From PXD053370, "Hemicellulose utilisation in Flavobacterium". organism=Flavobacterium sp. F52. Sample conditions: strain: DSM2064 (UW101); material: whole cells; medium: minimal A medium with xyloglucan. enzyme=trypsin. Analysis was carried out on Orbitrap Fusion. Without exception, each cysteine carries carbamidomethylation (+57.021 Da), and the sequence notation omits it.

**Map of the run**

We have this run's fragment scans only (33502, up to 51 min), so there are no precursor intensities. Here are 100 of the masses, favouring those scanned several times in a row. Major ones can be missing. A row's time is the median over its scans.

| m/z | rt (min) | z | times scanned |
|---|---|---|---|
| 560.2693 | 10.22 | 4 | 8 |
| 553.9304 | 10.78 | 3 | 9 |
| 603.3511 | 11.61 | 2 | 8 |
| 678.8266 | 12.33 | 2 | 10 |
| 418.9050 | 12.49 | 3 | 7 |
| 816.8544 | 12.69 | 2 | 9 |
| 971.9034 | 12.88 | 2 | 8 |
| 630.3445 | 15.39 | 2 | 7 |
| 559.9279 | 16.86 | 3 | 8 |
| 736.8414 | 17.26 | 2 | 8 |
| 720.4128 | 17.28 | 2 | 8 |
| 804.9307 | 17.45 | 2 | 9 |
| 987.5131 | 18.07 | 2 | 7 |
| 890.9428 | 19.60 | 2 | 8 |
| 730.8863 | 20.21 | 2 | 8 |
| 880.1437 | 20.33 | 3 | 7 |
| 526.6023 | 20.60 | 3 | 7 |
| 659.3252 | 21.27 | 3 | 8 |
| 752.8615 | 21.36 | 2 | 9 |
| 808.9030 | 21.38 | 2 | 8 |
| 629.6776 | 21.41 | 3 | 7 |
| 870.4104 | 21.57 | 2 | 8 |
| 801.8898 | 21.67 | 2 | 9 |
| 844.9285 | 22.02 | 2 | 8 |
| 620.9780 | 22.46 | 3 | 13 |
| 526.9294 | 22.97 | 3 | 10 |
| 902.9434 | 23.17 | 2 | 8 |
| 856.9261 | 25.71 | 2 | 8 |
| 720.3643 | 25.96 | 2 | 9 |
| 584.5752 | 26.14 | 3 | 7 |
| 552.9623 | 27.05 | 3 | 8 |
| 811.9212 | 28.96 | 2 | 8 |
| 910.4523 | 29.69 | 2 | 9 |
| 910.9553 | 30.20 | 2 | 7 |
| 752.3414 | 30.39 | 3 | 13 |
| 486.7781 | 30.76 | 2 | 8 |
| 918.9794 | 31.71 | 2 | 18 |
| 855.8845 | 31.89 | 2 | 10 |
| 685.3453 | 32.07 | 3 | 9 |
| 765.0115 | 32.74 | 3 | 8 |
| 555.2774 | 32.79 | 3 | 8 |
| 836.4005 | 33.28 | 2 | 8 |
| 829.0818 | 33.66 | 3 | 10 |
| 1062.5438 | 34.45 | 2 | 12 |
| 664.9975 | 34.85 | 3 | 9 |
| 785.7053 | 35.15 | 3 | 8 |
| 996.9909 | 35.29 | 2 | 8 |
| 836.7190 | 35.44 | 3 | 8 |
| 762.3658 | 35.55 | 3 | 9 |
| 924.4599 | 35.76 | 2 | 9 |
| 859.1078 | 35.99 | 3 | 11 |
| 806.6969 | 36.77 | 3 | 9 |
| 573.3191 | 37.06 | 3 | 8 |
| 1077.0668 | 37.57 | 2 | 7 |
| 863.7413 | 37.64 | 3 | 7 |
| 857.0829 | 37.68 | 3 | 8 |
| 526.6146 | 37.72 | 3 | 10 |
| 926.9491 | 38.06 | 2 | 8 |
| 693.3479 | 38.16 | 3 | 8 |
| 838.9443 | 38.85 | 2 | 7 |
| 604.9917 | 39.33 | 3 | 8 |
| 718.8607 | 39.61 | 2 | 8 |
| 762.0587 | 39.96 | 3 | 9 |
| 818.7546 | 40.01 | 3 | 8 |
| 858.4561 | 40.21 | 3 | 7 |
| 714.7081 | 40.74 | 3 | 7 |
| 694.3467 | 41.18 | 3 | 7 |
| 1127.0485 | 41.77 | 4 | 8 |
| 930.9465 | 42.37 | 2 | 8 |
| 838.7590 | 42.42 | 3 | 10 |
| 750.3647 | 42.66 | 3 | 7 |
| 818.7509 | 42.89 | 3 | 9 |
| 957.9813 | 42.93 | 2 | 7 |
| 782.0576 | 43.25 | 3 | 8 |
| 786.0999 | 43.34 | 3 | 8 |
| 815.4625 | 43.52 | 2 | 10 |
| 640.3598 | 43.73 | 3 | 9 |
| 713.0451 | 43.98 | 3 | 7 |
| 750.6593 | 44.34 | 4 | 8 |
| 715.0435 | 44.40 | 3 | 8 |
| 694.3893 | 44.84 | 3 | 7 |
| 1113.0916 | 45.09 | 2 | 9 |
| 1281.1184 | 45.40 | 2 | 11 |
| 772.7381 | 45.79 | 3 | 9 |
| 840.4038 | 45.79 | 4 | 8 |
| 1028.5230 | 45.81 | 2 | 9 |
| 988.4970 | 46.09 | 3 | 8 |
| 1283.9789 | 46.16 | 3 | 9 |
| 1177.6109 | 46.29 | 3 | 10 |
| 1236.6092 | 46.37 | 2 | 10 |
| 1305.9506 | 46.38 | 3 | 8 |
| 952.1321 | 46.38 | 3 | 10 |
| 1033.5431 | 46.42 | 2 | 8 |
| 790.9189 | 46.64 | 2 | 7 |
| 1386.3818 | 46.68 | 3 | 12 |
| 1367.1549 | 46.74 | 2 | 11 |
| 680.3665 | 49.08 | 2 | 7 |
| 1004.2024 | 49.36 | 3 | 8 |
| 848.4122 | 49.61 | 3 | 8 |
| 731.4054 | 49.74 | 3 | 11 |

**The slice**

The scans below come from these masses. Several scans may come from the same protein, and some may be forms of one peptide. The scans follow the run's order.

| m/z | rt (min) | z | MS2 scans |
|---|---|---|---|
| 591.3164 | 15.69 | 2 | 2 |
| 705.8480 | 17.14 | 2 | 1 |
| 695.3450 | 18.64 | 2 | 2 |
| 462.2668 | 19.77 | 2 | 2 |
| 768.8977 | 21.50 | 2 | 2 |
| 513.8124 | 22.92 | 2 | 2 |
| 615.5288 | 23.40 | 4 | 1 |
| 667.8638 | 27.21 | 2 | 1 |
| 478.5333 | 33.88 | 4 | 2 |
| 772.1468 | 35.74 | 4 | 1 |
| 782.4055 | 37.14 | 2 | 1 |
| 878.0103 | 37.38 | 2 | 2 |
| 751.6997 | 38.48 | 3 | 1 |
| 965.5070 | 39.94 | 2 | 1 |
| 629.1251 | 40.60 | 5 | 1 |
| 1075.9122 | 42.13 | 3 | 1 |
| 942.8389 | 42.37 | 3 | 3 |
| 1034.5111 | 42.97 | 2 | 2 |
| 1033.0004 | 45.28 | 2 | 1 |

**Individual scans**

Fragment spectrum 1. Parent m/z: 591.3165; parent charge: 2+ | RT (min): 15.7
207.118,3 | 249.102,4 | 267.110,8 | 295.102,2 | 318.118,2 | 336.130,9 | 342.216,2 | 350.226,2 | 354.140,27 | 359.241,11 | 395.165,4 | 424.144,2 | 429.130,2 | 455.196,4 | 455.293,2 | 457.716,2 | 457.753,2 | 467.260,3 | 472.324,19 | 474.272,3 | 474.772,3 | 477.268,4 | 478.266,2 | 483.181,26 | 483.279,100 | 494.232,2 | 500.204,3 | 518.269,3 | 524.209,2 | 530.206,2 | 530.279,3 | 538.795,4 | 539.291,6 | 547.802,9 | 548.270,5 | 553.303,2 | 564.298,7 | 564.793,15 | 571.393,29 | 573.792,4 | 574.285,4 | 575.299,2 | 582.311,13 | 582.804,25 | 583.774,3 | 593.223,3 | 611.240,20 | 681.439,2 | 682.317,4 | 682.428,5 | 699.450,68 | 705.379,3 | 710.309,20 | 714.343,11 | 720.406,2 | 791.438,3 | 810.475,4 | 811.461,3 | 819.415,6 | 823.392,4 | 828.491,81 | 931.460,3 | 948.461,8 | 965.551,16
Candidates:
- SEHEQVILAR, very strong
Source protein: Ribonuclease Y (rny, A0A444VW74, Flavobacterium anhuiense)
Interpreted peaks: 359.241 [y(3)], 472.324 [y(4)], 571.393 [y(5)], 699.450 [y(6)], 350.226 [y(6)^2], 828.491 [y(7)], 965.551 [y(8)], 483.279 [y(8)^2], 547.802 [y(9)^2], 354.140 [b(3)], 483.181 [b(4)], 611.240 [b(5)], 710.309 [b(6)], 823.392 [b(7)], 342.216 [y(3)-NH3], 455.293 [y(4)-NH3], 682.428 [y(6)-NH3], 810.475 [y(7)-H2O], 811.461 [y(7)-NH3], 474.272 [y(8)-H2O^2], 538.795 [y(9)-H2O^2], 539.291 [y(9)-NH3^2], 336.130 [b(3)-H2O], 682.317 [a(6)], 582.311 [precursor-H2O^2], 582.804 [precursor-NH3^2], 267.110 [int(EH)], 395.165 [int(HEQ)], 494.232 [int(HEQV)], 524.209 [int(EHEQ)], 474.772 [y(8)-H2O^2 isotope]
Looks chimeric with: SFENDLSKDK (2+), giving 477.268 [y(4)], 593.223 [b(5)], 705.379 [y(6)], 819.415 [y(7)], 948.461 [y(8)]

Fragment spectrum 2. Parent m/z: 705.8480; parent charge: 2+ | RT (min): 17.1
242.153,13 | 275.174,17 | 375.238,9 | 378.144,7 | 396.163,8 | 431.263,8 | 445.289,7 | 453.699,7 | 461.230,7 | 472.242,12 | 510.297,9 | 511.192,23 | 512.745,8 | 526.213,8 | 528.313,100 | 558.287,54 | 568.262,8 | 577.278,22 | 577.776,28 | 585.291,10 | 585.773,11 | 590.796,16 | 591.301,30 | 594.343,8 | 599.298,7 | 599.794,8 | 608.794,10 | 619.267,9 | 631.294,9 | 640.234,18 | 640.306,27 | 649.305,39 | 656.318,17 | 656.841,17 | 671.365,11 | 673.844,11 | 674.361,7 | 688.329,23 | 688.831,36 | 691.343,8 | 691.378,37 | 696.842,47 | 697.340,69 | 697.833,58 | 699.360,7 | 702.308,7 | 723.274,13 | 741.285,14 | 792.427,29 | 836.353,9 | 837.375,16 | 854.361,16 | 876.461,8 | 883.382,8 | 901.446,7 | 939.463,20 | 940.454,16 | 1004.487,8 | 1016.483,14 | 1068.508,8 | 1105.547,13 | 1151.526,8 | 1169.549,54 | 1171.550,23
Candidates:
- IQTEM[+15.9949]TYPGQVK, very strong
Source protein: Ribonuclease Y (rny, A0A444VW74, Flavobacterium anhuiense)
Interpreted peaks: 431.263 [y(4)], 528.313 [y(5)], 691.378 [y(6)], 792.427 [y(7)], 939.463 [y(8)], 1068.508 [y(9)], 1169.549 [y(10)], 649.305 [y(11)^2], 242.153 [b(2)], 472.242 [b(4)], 619.267 [b(5)], 883.382 [b(7)], 674.361 [y(6)-NH3], 461.230 [y(8)-H2O^2], 1105.547 [y(10)-CH4SO], 1151.526 [y(10)-H2O], 640.306 [y(11)-H2O^2], 702.308 [b(6)-H2O], 696.842 [precursor-H2O^2], 697.340 [precursor-NH3^2]

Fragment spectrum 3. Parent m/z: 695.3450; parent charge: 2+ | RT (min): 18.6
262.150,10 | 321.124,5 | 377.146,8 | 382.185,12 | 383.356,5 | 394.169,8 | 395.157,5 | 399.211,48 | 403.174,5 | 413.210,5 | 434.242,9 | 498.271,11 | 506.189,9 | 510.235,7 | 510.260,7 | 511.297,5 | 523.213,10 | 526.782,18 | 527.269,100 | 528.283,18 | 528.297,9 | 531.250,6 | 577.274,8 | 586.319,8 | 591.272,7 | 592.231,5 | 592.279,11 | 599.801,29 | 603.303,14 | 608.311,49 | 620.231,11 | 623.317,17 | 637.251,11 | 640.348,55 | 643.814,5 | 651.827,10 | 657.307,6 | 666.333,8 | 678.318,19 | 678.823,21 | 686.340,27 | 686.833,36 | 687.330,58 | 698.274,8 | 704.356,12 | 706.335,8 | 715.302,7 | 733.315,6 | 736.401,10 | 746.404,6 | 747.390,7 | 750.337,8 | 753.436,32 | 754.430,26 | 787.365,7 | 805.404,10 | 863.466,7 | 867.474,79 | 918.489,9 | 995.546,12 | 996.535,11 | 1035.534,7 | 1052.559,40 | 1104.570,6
Candidates:
- SSYGQNLLQHSR, very strong
Source protein: Ribonuclease Y (rny, A0A444VW74, Flavobacterium anhuiense)
Interpreted peaks: 262.150 [y(2)], 399.211 [y(3)], 527.269 [y(4)], 640.348 [y(5)], 753.436 [y(6)], 867.474 [y(7)], 434.242 [y(7)^2], 995.546 [y(8)], 498.271 [y(8)^2], 1052.559 [y(9)], 526.782 [y(9)^2], 608.311 [y(10)^2], 651.827 [y(11)^2], 395.157 [b(4)], 523.213 [b(5)], 637.251 [b(6)], 750.337 [b(7)], 382.185 [y(3)-NH3], 510.235 [y(4)-NH3], 623.317 [y(5)-NH3], 736.401 [y(6)-NH3], 1035.534 [y(9)-NH3], 599.801 [y(10)-NH3^2], 377.146 [b(4)-H2O], 506.189 [b(5)-NH3], 620.231 [b(6)-NH3], 733.315 [b(7)-NH3], 686.340 [precursor-H2O^2], 686.833 [precursor-NH3^2], 413.210 [int(GQNL)], 687.330 [precursor-NH3^2 isotope]

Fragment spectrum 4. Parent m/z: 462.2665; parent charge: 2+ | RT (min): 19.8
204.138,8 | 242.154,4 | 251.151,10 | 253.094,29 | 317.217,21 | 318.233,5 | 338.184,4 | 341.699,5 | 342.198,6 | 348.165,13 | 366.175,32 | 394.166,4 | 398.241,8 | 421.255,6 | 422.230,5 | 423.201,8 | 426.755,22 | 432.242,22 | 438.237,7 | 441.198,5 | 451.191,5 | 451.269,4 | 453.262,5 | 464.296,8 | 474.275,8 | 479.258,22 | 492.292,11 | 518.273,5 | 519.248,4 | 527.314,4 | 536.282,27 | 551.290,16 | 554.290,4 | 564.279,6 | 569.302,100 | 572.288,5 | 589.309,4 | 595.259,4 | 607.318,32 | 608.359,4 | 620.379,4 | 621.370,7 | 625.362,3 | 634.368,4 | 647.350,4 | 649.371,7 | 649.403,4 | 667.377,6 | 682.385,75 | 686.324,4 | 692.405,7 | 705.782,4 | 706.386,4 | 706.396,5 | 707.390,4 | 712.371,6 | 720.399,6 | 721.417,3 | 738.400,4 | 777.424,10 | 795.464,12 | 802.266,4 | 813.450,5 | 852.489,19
Candidates:
- AGLLHDIGK, very strong
Source protein: Ribonuclease Y (rny, A0A444VW74, Flavobacterium anhuiense)
Interpreted peaks: 204.138 [y(2)], 317.217 [y(3)], 432.242 [y(4)], 569.302 [y(5)], 682.385 [y(6)], 341.699 [y(6)^2], 795.464 [y(7)], 398.241 [y(7)^2], 852.489 [y(8)], 426.755 [y(8)^2], 242.154 [b(3)], 492.292 [b(5)], 607.318 [b(6)], 720.399 [b(7)], 777.424 [b(8)], 551.290 [y(5)-H2O], 474.275 [b(5)-H2O], 589.309 [b(6)-H2O], 464.296 [a(5)], 692.405 [a(7)], 453.262 [precursor-H2O^2], 251.151 [int(LH)], 253.094 [int(HD)], 366.175 [int(LHD)], 421.255 [int(GLLH)], 479.258 [int(LLHD)]

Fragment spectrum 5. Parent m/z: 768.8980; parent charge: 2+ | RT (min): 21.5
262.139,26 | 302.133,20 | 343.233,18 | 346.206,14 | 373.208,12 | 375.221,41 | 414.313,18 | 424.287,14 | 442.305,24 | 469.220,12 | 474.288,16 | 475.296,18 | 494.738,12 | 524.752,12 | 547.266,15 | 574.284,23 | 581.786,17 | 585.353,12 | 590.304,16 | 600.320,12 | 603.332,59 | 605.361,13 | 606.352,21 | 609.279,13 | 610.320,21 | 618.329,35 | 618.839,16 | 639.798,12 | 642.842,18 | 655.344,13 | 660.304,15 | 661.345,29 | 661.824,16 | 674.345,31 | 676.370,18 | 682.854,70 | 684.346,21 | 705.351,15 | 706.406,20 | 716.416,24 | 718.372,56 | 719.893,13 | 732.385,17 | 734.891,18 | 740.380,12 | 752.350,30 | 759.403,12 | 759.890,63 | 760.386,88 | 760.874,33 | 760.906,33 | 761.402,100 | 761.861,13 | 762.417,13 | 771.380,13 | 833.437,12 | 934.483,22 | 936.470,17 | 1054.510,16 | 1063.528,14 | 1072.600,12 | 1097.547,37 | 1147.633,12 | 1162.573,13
Candidates:
- TAEYNNKIEVLDK, very strong
Source protein: Ribonuclease Y (rny, A0A444VW74, Flavobacterium anhuiense)
Interpreted peaks: 262.139 [y(2)], 375.221 [y(3)], 474.288 [y(4)], 603.332 [y(5)], 716.416 [y(6)], 1072.600 [y(9)], 618.329 [y(10)^2], 682.854 [y(11)^2], 718.372 [y(12)^2], 302.133 [b(3)], 1162.573 [b(10)], 581.786 [b(10)^2], 674.345 [y(11)-NH3^2], 759.890 [precursor-H2O^2], 760.386 [precursor-NH3^2]

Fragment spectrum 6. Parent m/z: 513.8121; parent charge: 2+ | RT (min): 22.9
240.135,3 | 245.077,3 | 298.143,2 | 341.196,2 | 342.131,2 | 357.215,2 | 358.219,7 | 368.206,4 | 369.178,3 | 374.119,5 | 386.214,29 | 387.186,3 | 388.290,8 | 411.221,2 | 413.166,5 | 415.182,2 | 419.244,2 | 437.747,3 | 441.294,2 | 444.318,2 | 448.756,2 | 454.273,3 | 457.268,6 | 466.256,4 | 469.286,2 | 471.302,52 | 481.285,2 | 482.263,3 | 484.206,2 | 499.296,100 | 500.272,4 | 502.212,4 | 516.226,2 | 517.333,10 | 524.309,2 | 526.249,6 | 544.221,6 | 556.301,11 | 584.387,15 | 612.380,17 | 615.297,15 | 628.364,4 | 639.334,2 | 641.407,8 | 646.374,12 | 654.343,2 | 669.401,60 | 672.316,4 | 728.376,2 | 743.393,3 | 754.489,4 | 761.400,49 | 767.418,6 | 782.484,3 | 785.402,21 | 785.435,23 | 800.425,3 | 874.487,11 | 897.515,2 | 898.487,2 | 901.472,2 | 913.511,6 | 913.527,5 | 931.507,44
Candidates:
- IKDPEALLK, strong
Interpreted peaks: 444.318 [y(4)], 785.435 [y(7)], 913.527 [y(8)], 457.268 [y(8)^2], 357.215 [b(3)], 454.273 [b(4)], 654.343 [b(6)], 767.418 [b(7)], 448.756 [y(8)-NH3^2]

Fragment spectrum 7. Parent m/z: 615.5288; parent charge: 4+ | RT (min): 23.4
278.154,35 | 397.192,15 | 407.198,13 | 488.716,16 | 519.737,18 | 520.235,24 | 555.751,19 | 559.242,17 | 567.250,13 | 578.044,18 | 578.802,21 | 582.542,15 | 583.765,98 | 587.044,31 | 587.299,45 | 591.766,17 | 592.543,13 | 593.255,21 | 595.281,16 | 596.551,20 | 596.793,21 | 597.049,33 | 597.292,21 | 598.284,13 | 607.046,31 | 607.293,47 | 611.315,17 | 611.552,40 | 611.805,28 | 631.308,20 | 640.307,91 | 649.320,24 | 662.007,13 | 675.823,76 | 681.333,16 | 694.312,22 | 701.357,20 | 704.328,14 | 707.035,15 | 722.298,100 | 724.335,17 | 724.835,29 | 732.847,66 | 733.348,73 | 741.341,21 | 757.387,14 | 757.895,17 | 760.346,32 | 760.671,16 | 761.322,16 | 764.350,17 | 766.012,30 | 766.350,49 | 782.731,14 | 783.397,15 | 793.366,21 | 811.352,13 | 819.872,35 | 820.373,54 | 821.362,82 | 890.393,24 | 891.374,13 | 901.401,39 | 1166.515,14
Candidates:
- YGEKEEVCNAIGAHHDEIEMK, very strong
Source protein: Ribonuclease Y (rny, A0A444VW74, Flavobacterium anhuiense)
Interpreted peaks: 278.154 [y(2)], 407.198 [y(3)], 649.320 [y(5)], 764.350 [y(6)], 901.401 [y(7)], 519.737 [y(8)^2], 1166.515 [y(10)], 583.765 [y(10)^2], 640.307 [y(11)^2], 675.823 [y(12)^2], 732.847 [y(13)^2], 766.012 [y(20)^3], 520.235 [b(14)^3], 631.308 [y(5)-H2O], 724.335 [y(13)-NH3^2], 820.373 [precursor^3], 724.835 [y(13)-NH3^2 isotope], 733.348 [y(13)^2 isotope], 766.350 [y(20)^3 isotope]

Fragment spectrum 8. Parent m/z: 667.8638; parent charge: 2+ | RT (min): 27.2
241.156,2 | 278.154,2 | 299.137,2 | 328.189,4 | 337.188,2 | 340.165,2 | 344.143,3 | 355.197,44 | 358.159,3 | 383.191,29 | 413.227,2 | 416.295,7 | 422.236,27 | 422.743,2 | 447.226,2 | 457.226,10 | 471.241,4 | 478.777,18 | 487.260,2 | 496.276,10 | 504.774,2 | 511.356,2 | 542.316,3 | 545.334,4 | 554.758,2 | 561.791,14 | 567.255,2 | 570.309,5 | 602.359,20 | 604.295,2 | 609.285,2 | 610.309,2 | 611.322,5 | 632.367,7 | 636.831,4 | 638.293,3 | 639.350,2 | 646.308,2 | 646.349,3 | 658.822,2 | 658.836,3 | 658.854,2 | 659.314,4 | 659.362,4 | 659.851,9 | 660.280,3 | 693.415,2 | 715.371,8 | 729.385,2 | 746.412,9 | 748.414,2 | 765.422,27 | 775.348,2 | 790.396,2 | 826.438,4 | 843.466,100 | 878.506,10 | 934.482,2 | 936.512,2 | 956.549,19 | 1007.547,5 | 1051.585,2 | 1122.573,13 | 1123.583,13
Candidates:
- LVDELYGEIRK, strong
Interpreted peaks: 416.295 [y(3)], 545.334 [y(4)], 602.359 [y(5)], 765.422 [y(6)], 878.506 [y(7)], 1007.547 [y(8)], 1122.573 [y(9)], 561.791 [y(9)^2], 611.322 [y(10)^2], 328.189 [b(3)], 457.226 [b(4)], 570.309 [b(5)], 790.396 [b(7)], 715.371 [b(6)-H2O], 542.316 [a(5)], 658.854 [precursor-H2O^2], 344.143 [int(VDE)], 358.159 [int(DEL)], 1123.583 [y(9) isotope]

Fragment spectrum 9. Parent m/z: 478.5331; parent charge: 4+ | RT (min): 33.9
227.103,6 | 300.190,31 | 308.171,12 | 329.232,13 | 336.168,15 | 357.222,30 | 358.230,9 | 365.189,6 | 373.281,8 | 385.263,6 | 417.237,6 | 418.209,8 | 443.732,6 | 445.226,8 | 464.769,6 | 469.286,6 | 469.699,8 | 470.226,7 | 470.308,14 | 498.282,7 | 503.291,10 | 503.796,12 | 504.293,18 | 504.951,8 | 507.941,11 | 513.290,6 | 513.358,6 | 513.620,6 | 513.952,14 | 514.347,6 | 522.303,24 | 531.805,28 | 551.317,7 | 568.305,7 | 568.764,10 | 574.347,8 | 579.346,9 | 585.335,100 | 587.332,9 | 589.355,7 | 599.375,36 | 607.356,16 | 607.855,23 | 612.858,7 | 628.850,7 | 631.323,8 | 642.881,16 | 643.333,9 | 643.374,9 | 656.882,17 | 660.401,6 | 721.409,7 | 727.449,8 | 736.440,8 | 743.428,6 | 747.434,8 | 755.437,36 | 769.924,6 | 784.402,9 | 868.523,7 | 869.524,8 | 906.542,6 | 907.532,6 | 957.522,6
Candidates:
- RTVIDLGIHGLHPELIK, very strong
Source protein: Ribonuclease Y (rny, A0A444VW74, Flavobacterium anhuiense)
Interpreted peaks: 373.281 [y(3)], 599.375 [y(5)], 300.190 [y(5)^2], 736.440 [y(6)], 906.542 [y(8)], 522.303 [y(9)^2], 607.356 [y(11)^2], 721.409 [y(13)^2], 357.222 [b(3)], 470.308 [b(4)], 585.335 [b(5)], 755.437 [b(7)], 868.523 [b(8)], 503.291 [b(9)^2], 531.805 [b(10)^2], 656.882 [b(12)^2], 769.924 [b(14)^2], 513.620 [b(14)^3], 551.317 [b(15)^3], 513.290 [y(9)-H2O^2], 568.305 [b(5)-NH3], 579.346 [b(11)-H2O^2], 329.232 [a(3)], 727.449 [a(7)], 227.103 [int(PE)], 308.171 [int(GIH)], 445.226 [int(HGLH)], 503.796 [b(9)^2 isotope], 607.855 [y(11)^2 isotope]

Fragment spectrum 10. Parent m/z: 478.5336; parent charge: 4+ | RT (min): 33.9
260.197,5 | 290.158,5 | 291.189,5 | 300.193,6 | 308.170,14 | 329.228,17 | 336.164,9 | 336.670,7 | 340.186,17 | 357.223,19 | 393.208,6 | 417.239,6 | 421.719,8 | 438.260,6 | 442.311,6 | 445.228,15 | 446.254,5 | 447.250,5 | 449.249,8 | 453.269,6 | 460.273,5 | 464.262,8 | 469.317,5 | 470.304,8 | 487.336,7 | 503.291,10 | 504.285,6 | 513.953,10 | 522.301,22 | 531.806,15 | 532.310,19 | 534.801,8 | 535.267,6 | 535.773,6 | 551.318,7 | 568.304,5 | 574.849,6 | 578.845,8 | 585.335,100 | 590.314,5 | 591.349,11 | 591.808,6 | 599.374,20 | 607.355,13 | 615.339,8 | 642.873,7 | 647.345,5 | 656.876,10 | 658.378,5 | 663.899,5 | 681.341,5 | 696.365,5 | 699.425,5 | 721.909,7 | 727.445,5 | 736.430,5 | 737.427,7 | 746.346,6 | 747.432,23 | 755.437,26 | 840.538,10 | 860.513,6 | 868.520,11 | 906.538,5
The same precursor as scan 9 and at about the same time. Recurring here: that scan's b(12)^2, b(15)^3, y(5), y(5)^2, y(6), y(8), y(9)^2 and y(11)^2.
Candidates:
- RTVIDLGIHGLHPELIK, very strong
Source protein: Ribonuclease Y (rny, A0A444VW74, Flavobacterium anhuiense)
Interpreted peaks: 260.197 [y(2)], 599.374 [y(5)], 300.193 [y(5)^2], 736.430 [y(6)], 906.538 [y(8)], 522.301 [y(9)^2], 578.845 [y(10)^2], 607.355 [y(11)^2], 663.899 [y(12)^2], 357.223 [b(3)], 470.304 [b(4)], 585.335 [b(5)], 755.437 [b(7)], 868.520 [b(8)], 503.291 [b(9)^2], 531.806 [b(10)^2], 656.876 [b(12)^2], 438.260 [b(12)^3], 551.318 [b(15)^3], 291.189 [y(5)-H2O^2], 568.304 [b(5)-NH3], 737.427 [b(7)-H2O], 329.228 [a(3)], 442.311 [a(4)], 727.445 [a(7)], 308.170 [int(GIH)], 340.186 [int(PEL)], 445.228 [int(HGLH)], 453.269 [int(PELI)], 532.310 [b(10)^2 isotope]

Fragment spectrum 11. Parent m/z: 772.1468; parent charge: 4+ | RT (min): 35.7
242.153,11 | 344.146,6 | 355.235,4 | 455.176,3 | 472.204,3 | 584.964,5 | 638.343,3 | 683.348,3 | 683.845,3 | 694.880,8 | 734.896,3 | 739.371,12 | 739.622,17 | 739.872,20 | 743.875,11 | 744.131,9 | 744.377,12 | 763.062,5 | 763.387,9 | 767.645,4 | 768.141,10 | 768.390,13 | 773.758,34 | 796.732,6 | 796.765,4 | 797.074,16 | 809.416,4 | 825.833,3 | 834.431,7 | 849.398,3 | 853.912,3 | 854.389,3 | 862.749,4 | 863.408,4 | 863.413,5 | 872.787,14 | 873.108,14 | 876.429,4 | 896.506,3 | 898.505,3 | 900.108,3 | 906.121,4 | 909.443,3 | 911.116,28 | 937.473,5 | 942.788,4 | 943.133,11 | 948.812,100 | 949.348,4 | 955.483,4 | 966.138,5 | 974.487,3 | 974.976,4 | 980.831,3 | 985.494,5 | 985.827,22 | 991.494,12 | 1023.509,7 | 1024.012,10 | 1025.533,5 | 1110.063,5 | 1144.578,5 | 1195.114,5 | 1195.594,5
Candidates:
- IQLDDITAGIHNNYELHLEQVEQHKK, very strong
Interpreted peaks: 896.506 [y(7)], 1025.533 [y(8)], 638.343 [y(10)^2], 694.880 [y(11)^2], 1023.509 [y(16)^2], 739.371 [y(18)^3], 763.062 [y(19)^3], 796.732 [y(20)^3], 834.431 [y(21)^3], 872.787 [y(22)^3], 911.116 [y(23)^3], 948.812 [y(24)^3], 991.494 [y(25)^3], 743.875 [y(25)^4], 242.153 [b(2)], 355.235 [b(3)], 849.398 [b(15)^2], 974.487 [b(17)^2], 767.645 [precursor-H2O^4], 344.146 [int(LDD)], 472.204 [int(QLDD)], 744.131 [y(25)^4 isotope], 744.377 [y(25)^4 2nd isotope], 1024.012 [y(16)^2 isotope]

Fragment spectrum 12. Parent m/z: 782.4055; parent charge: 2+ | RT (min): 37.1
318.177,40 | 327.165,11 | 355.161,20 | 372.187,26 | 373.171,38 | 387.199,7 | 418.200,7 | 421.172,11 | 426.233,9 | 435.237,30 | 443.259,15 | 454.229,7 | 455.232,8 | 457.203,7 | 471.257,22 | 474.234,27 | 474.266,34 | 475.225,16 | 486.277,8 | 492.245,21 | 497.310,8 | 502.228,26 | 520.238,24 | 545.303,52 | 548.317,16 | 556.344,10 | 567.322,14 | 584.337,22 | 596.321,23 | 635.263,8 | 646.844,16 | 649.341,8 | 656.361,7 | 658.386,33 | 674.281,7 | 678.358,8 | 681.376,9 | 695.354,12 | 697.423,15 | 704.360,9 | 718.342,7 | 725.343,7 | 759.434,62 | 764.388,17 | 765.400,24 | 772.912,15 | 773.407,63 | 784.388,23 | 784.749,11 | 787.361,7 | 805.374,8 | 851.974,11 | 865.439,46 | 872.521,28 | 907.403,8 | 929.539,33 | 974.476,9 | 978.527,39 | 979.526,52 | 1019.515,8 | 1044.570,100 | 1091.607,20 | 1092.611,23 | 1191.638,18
Candidates:
- GVDTFN[+0.9840]GLTLAGVGNK, very strong
Interpreted peaks: 318.177 [y(3)], 474.266 [y(5)], 545.303 [y(6)], 658.386 [y(7)], 759.434 [y(8)], 872.521 [y(9)], 929.539 [y(10)], 1044.570 [y(11)], 1191.638 [y(12)], 596.321 [y(12)^2], 646.844 [y(13)^2], 704.360 [y(14)^2], 373.171 [b(4)], 520.238 [b(5)], 635.263 [b(6)], 805.374 [b(8)], 1019.515 [b(10)], 695.354 [y(14)-H2O^2], 355.161 [b(4)-H2O], 502.228 [b(5)-H2O], 674.281 [b(7)-H2O], 787.361 [b(8)-H2O], 492.245 [a(5)], 773.407 [precursor-H2O^2], 421.172 [int(TFN[+0.9840]G)]

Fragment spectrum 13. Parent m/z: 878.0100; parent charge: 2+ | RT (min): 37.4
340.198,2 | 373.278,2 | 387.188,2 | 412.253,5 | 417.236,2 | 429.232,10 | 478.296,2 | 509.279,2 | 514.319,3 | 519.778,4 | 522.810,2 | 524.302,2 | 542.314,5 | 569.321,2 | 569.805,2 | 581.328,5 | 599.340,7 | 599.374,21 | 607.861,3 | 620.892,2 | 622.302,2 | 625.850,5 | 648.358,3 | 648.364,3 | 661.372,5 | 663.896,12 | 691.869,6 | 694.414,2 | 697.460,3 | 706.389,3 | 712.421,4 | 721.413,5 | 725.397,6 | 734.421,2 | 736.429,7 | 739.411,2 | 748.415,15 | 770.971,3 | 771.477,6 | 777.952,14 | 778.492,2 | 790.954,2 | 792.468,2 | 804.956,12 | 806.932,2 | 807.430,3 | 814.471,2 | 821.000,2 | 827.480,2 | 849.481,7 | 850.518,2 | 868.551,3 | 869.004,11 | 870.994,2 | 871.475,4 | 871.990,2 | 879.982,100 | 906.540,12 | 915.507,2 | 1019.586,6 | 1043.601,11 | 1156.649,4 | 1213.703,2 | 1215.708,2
Against scan 9, this peptide measures about 156.10 Da lighter. The peaks in common include that scan's y(3), y(5), y(6), y(8) and y(13)^2. Moved by the same mass, divided by the ion's charge: scan 9's b(5) to 429.232 (b(4) here), b(7) to 599.340 (b(6) here), b(8) to 712.421 (b(7) here), b(14)^2 to 691.869 (b(13)^2 here).
Candidates:
- TVIDLGIHGLHPELIK, very strong
Source protein: Ribonuclease Y (rny, A0A444VW74, Flavobacterium anhuiense)
Interpreted peaks: 373.278 [y(3)], 599.374 [y(5)], 736.429 [y(6)], 906.540 [y(8)], 1043.601 [y(9)], 1213.703 [y(11)], 663.896 [y(12)^2], 721.413 [y(13)^2], 777.952 [y(14)^2], 827.480 [y(15)^2], 429.232 [b(4)], 542.314 [b(5)], 599.340 [b(6)], 712.421 [b(7)], 849.481 [b(8)], 1019.586 [b(10)], 1156.649 [b(11)], 691.869 [b(13)^2], 748.415 [b(14)^2], 804.956 [b(15)^2], 524.302 [b(5)-H2O], 581.328 [b(6)-H2O], 694.414 [b(7)-H2O], 739.411 [b(14)-H2O^2], 514.319 [a(5)], 869.004 [precursor-H2O^2]

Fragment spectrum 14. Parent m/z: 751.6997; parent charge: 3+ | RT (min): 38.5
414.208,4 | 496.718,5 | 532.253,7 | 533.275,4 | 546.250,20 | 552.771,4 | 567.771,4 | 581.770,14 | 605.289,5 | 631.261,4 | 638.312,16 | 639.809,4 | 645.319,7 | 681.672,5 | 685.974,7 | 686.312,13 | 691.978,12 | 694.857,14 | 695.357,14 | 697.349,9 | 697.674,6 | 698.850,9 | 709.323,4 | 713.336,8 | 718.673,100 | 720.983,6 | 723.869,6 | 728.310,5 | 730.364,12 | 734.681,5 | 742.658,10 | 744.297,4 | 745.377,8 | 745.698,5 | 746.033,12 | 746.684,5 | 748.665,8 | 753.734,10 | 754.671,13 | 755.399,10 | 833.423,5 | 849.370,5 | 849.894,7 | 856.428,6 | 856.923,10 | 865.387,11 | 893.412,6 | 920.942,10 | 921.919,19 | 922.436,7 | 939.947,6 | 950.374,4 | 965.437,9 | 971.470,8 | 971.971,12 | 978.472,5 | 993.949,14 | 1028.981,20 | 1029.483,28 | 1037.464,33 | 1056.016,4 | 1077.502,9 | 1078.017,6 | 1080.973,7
Candidates:
- VPDTESDLPHALLGM[+15.9949]QWAEK, very strong
Source protein: Ribonuclease Y (rny, A0A444VW74, Flavobacterium anhuiense)
Interpreted peaks: 533.275 [y(4)], 865.387 [y(7)], 978.472 [y(8)], 698.850 [y(12)^2], 755.399 [y(13)^2], 856.428 [y(15)^2], 920.942 [y(16)^2], 971.470 [y(17)^2], 1028.981 [y(18)^2], 1077.502 [y(19)^2], 718.673 [y(19)^3], 744.297 [b(7)], 546.250 [b(10)^2], 581.770 [b(11)^2], 638.312 [b(12)^2], 694.857 [b(13)^2], 730.364 [precursor-CH4SO^3], 745.698 [precursor-H2O^3], 746.033 [precursor-NH3^3], 695.357 [b(13)^2 isotope], 856.923 [y(15)^2 isotope], 971.971 [y(17)^2 isotope], 1029.483 [y(18)^2 isotope]

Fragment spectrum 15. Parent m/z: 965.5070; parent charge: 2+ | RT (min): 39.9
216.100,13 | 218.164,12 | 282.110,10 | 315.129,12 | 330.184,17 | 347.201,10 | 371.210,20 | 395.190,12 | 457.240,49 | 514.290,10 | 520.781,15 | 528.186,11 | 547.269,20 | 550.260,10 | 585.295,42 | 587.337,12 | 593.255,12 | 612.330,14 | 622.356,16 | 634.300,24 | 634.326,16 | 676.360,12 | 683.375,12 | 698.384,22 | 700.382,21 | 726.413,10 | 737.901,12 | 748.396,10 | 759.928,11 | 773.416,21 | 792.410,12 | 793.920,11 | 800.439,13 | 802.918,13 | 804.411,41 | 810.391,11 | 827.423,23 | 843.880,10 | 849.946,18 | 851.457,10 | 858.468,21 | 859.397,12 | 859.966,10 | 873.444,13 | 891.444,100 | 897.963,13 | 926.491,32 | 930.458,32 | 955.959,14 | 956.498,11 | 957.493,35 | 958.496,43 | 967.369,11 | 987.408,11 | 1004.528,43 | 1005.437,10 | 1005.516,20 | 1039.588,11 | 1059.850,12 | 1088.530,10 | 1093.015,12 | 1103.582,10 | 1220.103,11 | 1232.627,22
Candidates:
- SQLQQLEVISGLSAEEAK, very strong
Source protein: Ribonuclease Y (rny, A0A444VW74, Flavobacterium anhuiense)
Interpreted peaks: 547.269 [y(5)], 634.300 [y(6)], 804.411 [y(8)], 891.444 [y(9)], 1004.528 [y(10)], 1103.582 [y(11)], 1232.627 [y(12)], 216.100 [b(2)], 457.240 [b(4)], 585.295 [b(5)], 698.384 [b(6)], 827.423 [b(7)], 926.491 [b(8)], 1039.588 [b(9)], 873.444 [y(9)-H2O], 792.410 [y(15)-H2O^2], 810.391 [b(7)-NH3], 956.498 [precursor-H2O^2]

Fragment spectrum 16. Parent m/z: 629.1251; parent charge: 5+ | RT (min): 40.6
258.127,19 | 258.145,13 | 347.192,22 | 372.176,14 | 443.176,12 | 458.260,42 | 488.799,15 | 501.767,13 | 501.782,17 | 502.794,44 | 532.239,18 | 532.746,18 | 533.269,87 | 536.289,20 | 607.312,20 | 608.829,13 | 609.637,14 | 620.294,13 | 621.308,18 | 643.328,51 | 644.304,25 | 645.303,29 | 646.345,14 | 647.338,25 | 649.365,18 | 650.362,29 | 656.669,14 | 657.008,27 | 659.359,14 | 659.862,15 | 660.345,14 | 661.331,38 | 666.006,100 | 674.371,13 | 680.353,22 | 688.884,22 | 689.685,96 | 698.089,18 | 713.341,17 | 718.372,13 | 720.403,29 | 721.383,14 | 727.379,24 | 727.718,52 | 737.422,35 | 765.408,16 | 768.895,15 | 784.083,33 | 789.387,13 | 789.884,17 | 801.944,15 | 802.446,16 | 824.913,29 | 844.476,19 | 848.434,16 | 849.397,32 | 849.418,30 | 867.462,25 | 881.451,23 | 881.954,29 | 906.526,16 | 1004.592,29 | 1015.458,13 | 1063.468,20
Candidates:
- AGLLHDIGKVPDTESDLPHALLGMQWAEK, very strong
Source protein: Ribonuclease Y (rny, A0A444VW74, Flavobacterium anhuiense)
Interpreted peaks: 347.192 [y(3)], 533.269 [y(4)], 661.331 [y(5)], 849.397 [y(7)], 848.434 [y(15)^2], 713.341 [y(19)^3], 607.312 [b(6)], 720.403 [b(7)], 1004.592 [b(10)], 502.794 [b(10)^2], 608.829 [b(12)^2], 659.359 [b(13)^2], 824.913 [b(16)^2], 881.451 [b(17)^2], 666.006 [b(19)^3], 689.685 [b(20)^3], 727.379 [b(21)^3], 784.083 [b(23)^3], 258.145 [y(2)-H2O], 643.328 [y(5)-H2O], 644.304 [y(5)-NH3], 650.362 [b(13)-H2O^2], 443.176 [int(PDTE)], 659.862 [b(13)^2 isotope], 727.718 [b(21)^3 isotope], 881.954 [b(17)^2 isotope]

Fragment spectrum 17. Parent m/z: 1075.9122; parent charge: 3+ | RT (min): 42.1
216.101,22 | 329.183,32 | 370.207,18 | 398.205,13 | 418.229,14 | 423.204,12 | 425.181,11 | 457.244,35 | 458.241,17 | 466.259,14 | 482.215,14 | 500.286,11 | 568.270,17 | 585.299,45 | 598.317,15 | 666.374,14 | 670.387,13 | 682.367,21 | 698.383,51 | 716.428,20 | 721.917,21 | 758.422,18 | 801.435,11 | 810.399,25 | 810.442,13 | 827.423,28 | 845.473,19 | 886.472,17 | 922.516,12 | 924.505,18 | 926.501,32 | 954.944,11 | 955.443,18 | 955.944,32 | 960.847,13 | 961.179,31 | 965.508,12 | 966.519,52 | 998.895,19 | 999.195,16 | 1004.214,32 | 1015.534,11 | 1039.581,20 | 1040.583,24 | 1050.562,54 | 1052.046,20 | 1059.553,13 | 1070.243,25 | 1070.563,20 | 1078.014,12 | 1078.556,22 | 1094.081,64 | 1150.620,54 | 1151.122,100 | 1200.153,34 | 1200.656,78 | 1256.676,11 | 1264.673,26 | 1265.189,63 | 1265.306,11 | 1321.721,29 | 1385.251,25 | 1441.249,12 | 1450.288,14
Against scan 15, the neutral mass is about 1295.72 Da heavier. Shared peaks include scan 15's b(2), b(4), b(5), b(6), b(7), b(8) and b(9).
Candidates:
- SQLQQLEVISGLSAEEAKEQLVEGLKAEAK, very strong
Source protein: Ribonuclease Y (rny, A0A444VW74, Flavobacterium anhuiense)
Interpreted peaks: 418.229 [y(4)], 716.428 [y(7)], 845.473 [y(8)], 721.917 [y(13)^2], 886.472 [y(16)^2], 965.508 [y(18)^2], 1050.562 [y(20)^2], 1094.081 [y(21)^2], 1150.620 [y(22)^2], 1200.153 [y(23)^2], 1264.673 [y(24)^2], 1385.251 [y(26)^2], 966.519 [y(27)^3], 1004.214 [y(28)^3], 216.101 [b(2)], 329.183 [b(3)], 457.244 [b(4)], 585.299 [b(5)], 698.383 [b(6)], 827.423 [b(7)], 926.501 [b(8)], 1039.581 [b(9)], 568.270 [b(5)-NH3], 810.399 [b(7)-NH3], 670.387 [a(6)], 1070.243 [precursor-NH3^3], 370.207 [int(QLQ)], 1040.583 [b(9) isotope], 1151.122 [y(22)^2 isotope], 1200.656 [y(23)^2 isotope]

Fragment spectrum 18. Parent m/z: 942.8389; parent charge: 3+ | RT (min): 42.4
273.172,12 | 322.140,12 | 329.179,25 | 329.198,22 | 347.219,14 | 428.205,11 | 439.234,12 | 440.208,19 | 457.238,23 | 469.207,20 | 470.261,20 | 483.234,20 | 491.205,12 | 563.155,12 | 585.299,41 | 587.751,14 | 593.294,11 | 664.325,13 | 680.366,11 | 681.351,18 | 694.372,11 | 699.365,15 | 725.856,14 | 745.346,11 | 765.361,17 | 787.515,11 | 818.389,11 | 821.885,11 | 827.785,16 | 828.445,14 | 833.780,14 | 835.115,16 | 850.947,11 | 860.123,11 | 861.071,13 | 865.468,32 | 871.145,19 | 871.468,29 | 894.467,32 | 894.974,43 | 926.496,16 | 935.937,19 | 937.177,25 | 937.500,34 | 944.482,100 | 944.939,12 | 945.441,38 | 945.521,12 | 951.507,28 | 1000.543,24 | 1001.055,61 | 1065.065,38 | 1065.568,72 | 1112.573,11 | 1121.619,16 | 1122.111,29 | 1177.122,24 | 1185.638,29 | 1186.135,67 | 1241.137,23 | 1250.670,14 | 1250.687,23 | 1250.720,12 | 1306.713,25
Compared with scan 17, this peptide measures about 399.22 Da lighter. Shared peaks include that scan's b(3), b(4), b(5) and b(8). Moved by the same mass, divided by the ion's charge: scan 17's y(20)^2 to 850.947 (y(16)^2 here), y(21)^2 to 894.467 (y(17)^2 here), y(23)^2 to 1000.543 (y(19)^2 here), y(24)^2 to 1065.065 (y(20)^2 here), y(26)^2 to 1185.638 (y(22)^2 here).
Candidates:
- SQLQQLEVISGLSAEEAKEQLVEGLK, strong
Source protein: Ribonuclease Y (rny, A0A444VW74, Flavobacterium anhuiense)
Interpreted peaks: 273.172 [y(5)^2], 850.947 [y(16)^2], 894.467 [y(17)^2], 1000.543 [y(19)^2], 1065.065 [y(20)^2], 1121.619 [y(21)^2], 1185.638 [y(22)^2], 871.145 [y(24)^3], 329.179 [b(3)], 457.238 [b(4)], 585.299 [b(5)], 926.496 [b(8)], 1177.122 [y(22)-NH3^2], 1241.137 [y(23)-NH3^2], 439.234 [b(4)-H2O], 440.208 [b(4)-NH3], 680.366 [b(6)-H2O], 681.351 [b(6)-NH3], 937.177 [precursor-NH3^3], 470.261 [int(QLEV)], 894.974 [y(17)^2 isotope], 1065.568 [y(20)^2 isotope], 1122.111 [y(21)^2 isotope], 1186.135 [y(22)^2 isotope]

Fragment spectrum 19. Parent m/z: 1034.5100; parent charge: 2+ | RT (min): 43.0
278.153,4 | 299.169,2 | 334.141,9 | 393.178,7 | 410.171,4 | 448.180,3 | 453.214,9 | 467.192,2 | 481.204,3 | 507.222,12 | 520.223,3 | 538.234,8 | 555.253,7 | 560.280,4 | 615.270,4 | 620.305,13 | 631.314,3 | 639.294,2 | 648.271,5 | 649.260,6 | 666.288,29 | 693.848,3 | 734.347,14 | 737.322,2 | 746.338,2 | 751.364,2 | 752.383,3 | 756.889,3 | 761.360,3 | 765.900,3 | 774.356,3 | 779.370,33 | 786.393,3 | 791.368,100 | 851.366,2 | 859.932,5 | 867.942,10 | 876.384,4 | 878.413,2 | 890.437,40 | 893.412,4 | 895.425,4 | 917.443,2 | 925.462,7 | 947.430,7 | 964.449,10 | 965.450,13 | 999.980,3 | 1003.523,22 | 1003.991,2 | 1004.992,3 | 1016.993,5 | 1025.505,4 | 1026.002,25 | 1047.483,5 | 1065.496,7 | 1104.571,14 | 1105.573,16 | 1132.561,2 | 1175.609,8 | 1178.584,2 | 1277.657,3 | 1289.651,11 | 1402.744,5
Candidates:
- AFDFGQLNATLVGNINDMK, very strong
Interpreted peaks: 278.153 [y(2)], 393.178 [y(3)], 507.222 [y(4)], 620.305 [y(5)], 734.347 [y(6)], 791.368 [y(7)], 890.437 [y(8)], 1003.523 [y(9)], 1104.571 [y(10)], 1175.609 [y(11)], 1289.651 [y(12)], 1402.744 [y(13)], 765.900 [y(14)^2], 867.942 [y(16)^2], 925.462 [y(17)^2], 334.141 [b(3)], 481.204 [b(4)], 538.234 [b(5)], 666.288 [b(6)], 779.370 [b(7)], 893.412 [b(8)], 964.449 [b(9)], 1065.496 [b(10)], 1178.584 [b(11)], 1277.657 [b(12)], 756.889 [y(14)-H2O^2], 520.223 [b(5)-H2O], 648.271 [b(6)-H2O], 649.260 [b(6)-NH3], 761.360 [b(7)-H2O], 876.384 [b(8)-NH3], 947.430 [b(9)-NH3], 1047.483 [b(10)-H2O], 453.214 [a(4)], 1025.505 [precursor-H2O^2], 1026.002 [precursor-NH3^2], 299.169 [int(GQL)], 410.171 [int(FDF)], 448.180 [int(DFGQ)], 467.192 [int(FDFG)], 1105.573 [y(10) isotope]

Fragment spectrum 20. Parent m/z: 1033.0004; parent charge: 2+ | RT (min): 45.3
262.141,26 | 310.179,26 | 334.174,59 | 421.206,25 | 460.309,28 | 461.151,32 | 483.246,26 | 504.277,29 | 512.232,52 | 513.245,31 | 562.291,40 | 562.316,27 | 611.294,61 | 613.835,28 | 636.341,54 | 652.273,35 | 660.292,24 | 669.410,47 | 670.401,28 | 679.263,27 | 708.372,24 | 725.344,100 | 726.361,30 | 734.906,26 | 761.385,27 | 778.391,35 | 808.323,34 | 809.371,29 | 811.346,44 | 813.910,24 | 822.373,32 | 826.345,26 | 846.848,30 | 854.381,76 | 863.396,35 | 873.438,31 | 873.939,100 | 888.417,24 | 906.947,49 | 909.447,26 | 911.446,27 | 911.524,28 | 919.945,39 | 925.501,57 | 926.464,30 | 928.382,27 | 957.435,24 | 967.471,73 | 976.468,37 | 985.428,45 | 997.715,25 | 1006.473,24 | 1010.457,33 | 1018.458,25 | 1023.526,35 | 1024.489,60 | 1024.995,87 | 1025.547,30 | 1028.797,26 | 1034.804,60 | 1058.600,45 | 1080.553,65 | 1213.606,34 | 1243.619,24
Candidates:
- IGYIDMEYILENVSDYK, strong
Source protein: Periplasmic chaperone for outer membrane proteins Skp (SAMN02927916_0203, A0ABY0M586, Flavobacterium anhuiense)
Interpreted peaks: 310.179 [y(2)], 512.232 [y(4)], 611.294 [y(5)], 725.344 [y(6)], 854.381 [y(7)], 967.471 [y(8)], 1080.553 [y(9)], 1243.619 [y(10)], 976.468 [y(16)^2], 334.174 [b(3)], 562.291 [b(5)], 822.373 [b(7)], 985.428 [b(8)], 957.435 [a(8)], 1024.489 [precursor-NH3^2], 1024.995 [precursor-NH3^2 isotope]

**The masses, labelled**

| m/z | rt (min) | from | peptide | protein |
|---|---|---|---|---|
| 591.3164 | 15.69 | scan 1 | SEHEQVILAR | rny |
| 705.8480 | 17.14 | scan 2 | IQTEM[+15.9949]TYPGQVK | rny |
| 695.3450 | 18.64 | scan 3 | SSYGQNLLQHSR | rny |
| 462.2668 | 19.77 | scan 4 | AGLLHDIGK | rny |
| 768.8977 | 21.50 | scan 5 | TAEYNNKIEVLDK | rny |
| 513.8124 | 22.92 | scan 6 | IKDPEALLK | - |
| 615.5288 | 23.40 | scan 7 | YGEKEEVCNAIGAHHDEIEMK | rny |
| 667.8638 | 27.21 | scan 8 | LVDELYGEIRK | - |
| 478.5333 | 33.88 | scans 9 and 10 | RTVIDLGIHGLHPELIK | rny |
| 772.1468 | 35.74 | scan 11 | IQLDDITAGIHNNYELHLEQVEQHKK | - |
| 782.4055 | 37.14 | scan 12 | GVDTFN[+0.9840]GLTLAGVGNK | - |
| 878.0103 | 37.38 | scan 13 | TVIDLGIHGLHPELIK | rny |
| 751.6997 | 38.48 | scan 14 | VPDTESDLPHALLGM[+15.9949]QWAEK | rny |
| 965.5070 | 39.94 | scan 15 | SQLQQLEVISGLSAEEAK | rny |
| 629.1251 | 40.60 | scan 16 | AGLLHDIGKVPDTESDLPHALLGMQWAEK | rny |
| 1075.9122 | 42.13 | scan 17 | SQLQQLEVISGLSAEEAKEQLVEGLKAEAK | rny |
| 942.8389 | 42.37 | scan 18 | SQLQQLEVISGLSAEEAKEQLVEGLK | rny |
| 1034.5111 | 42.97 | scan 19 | AFDFGQLNATLVGNINDMK | - |
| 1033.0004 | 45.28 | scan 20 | IGYIDMEYILENVSDYK | Periplasmic chaperone for outer membrane proteins Skp (A0ABY0M586) |

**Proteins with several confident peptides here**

- Scans 1, 2, 3, 4, 5, 7, 9, 10, 13, 14, 15, 16, 17 and 18: 13 peptides of Ribonuclease Y (rny, A0A444VW74, Flavobacterium anhuiense). These scans cover residues 70-79, 115-127, 138-167, 304-320, 329-340, 363-412 and 494-505 of its 519 residues.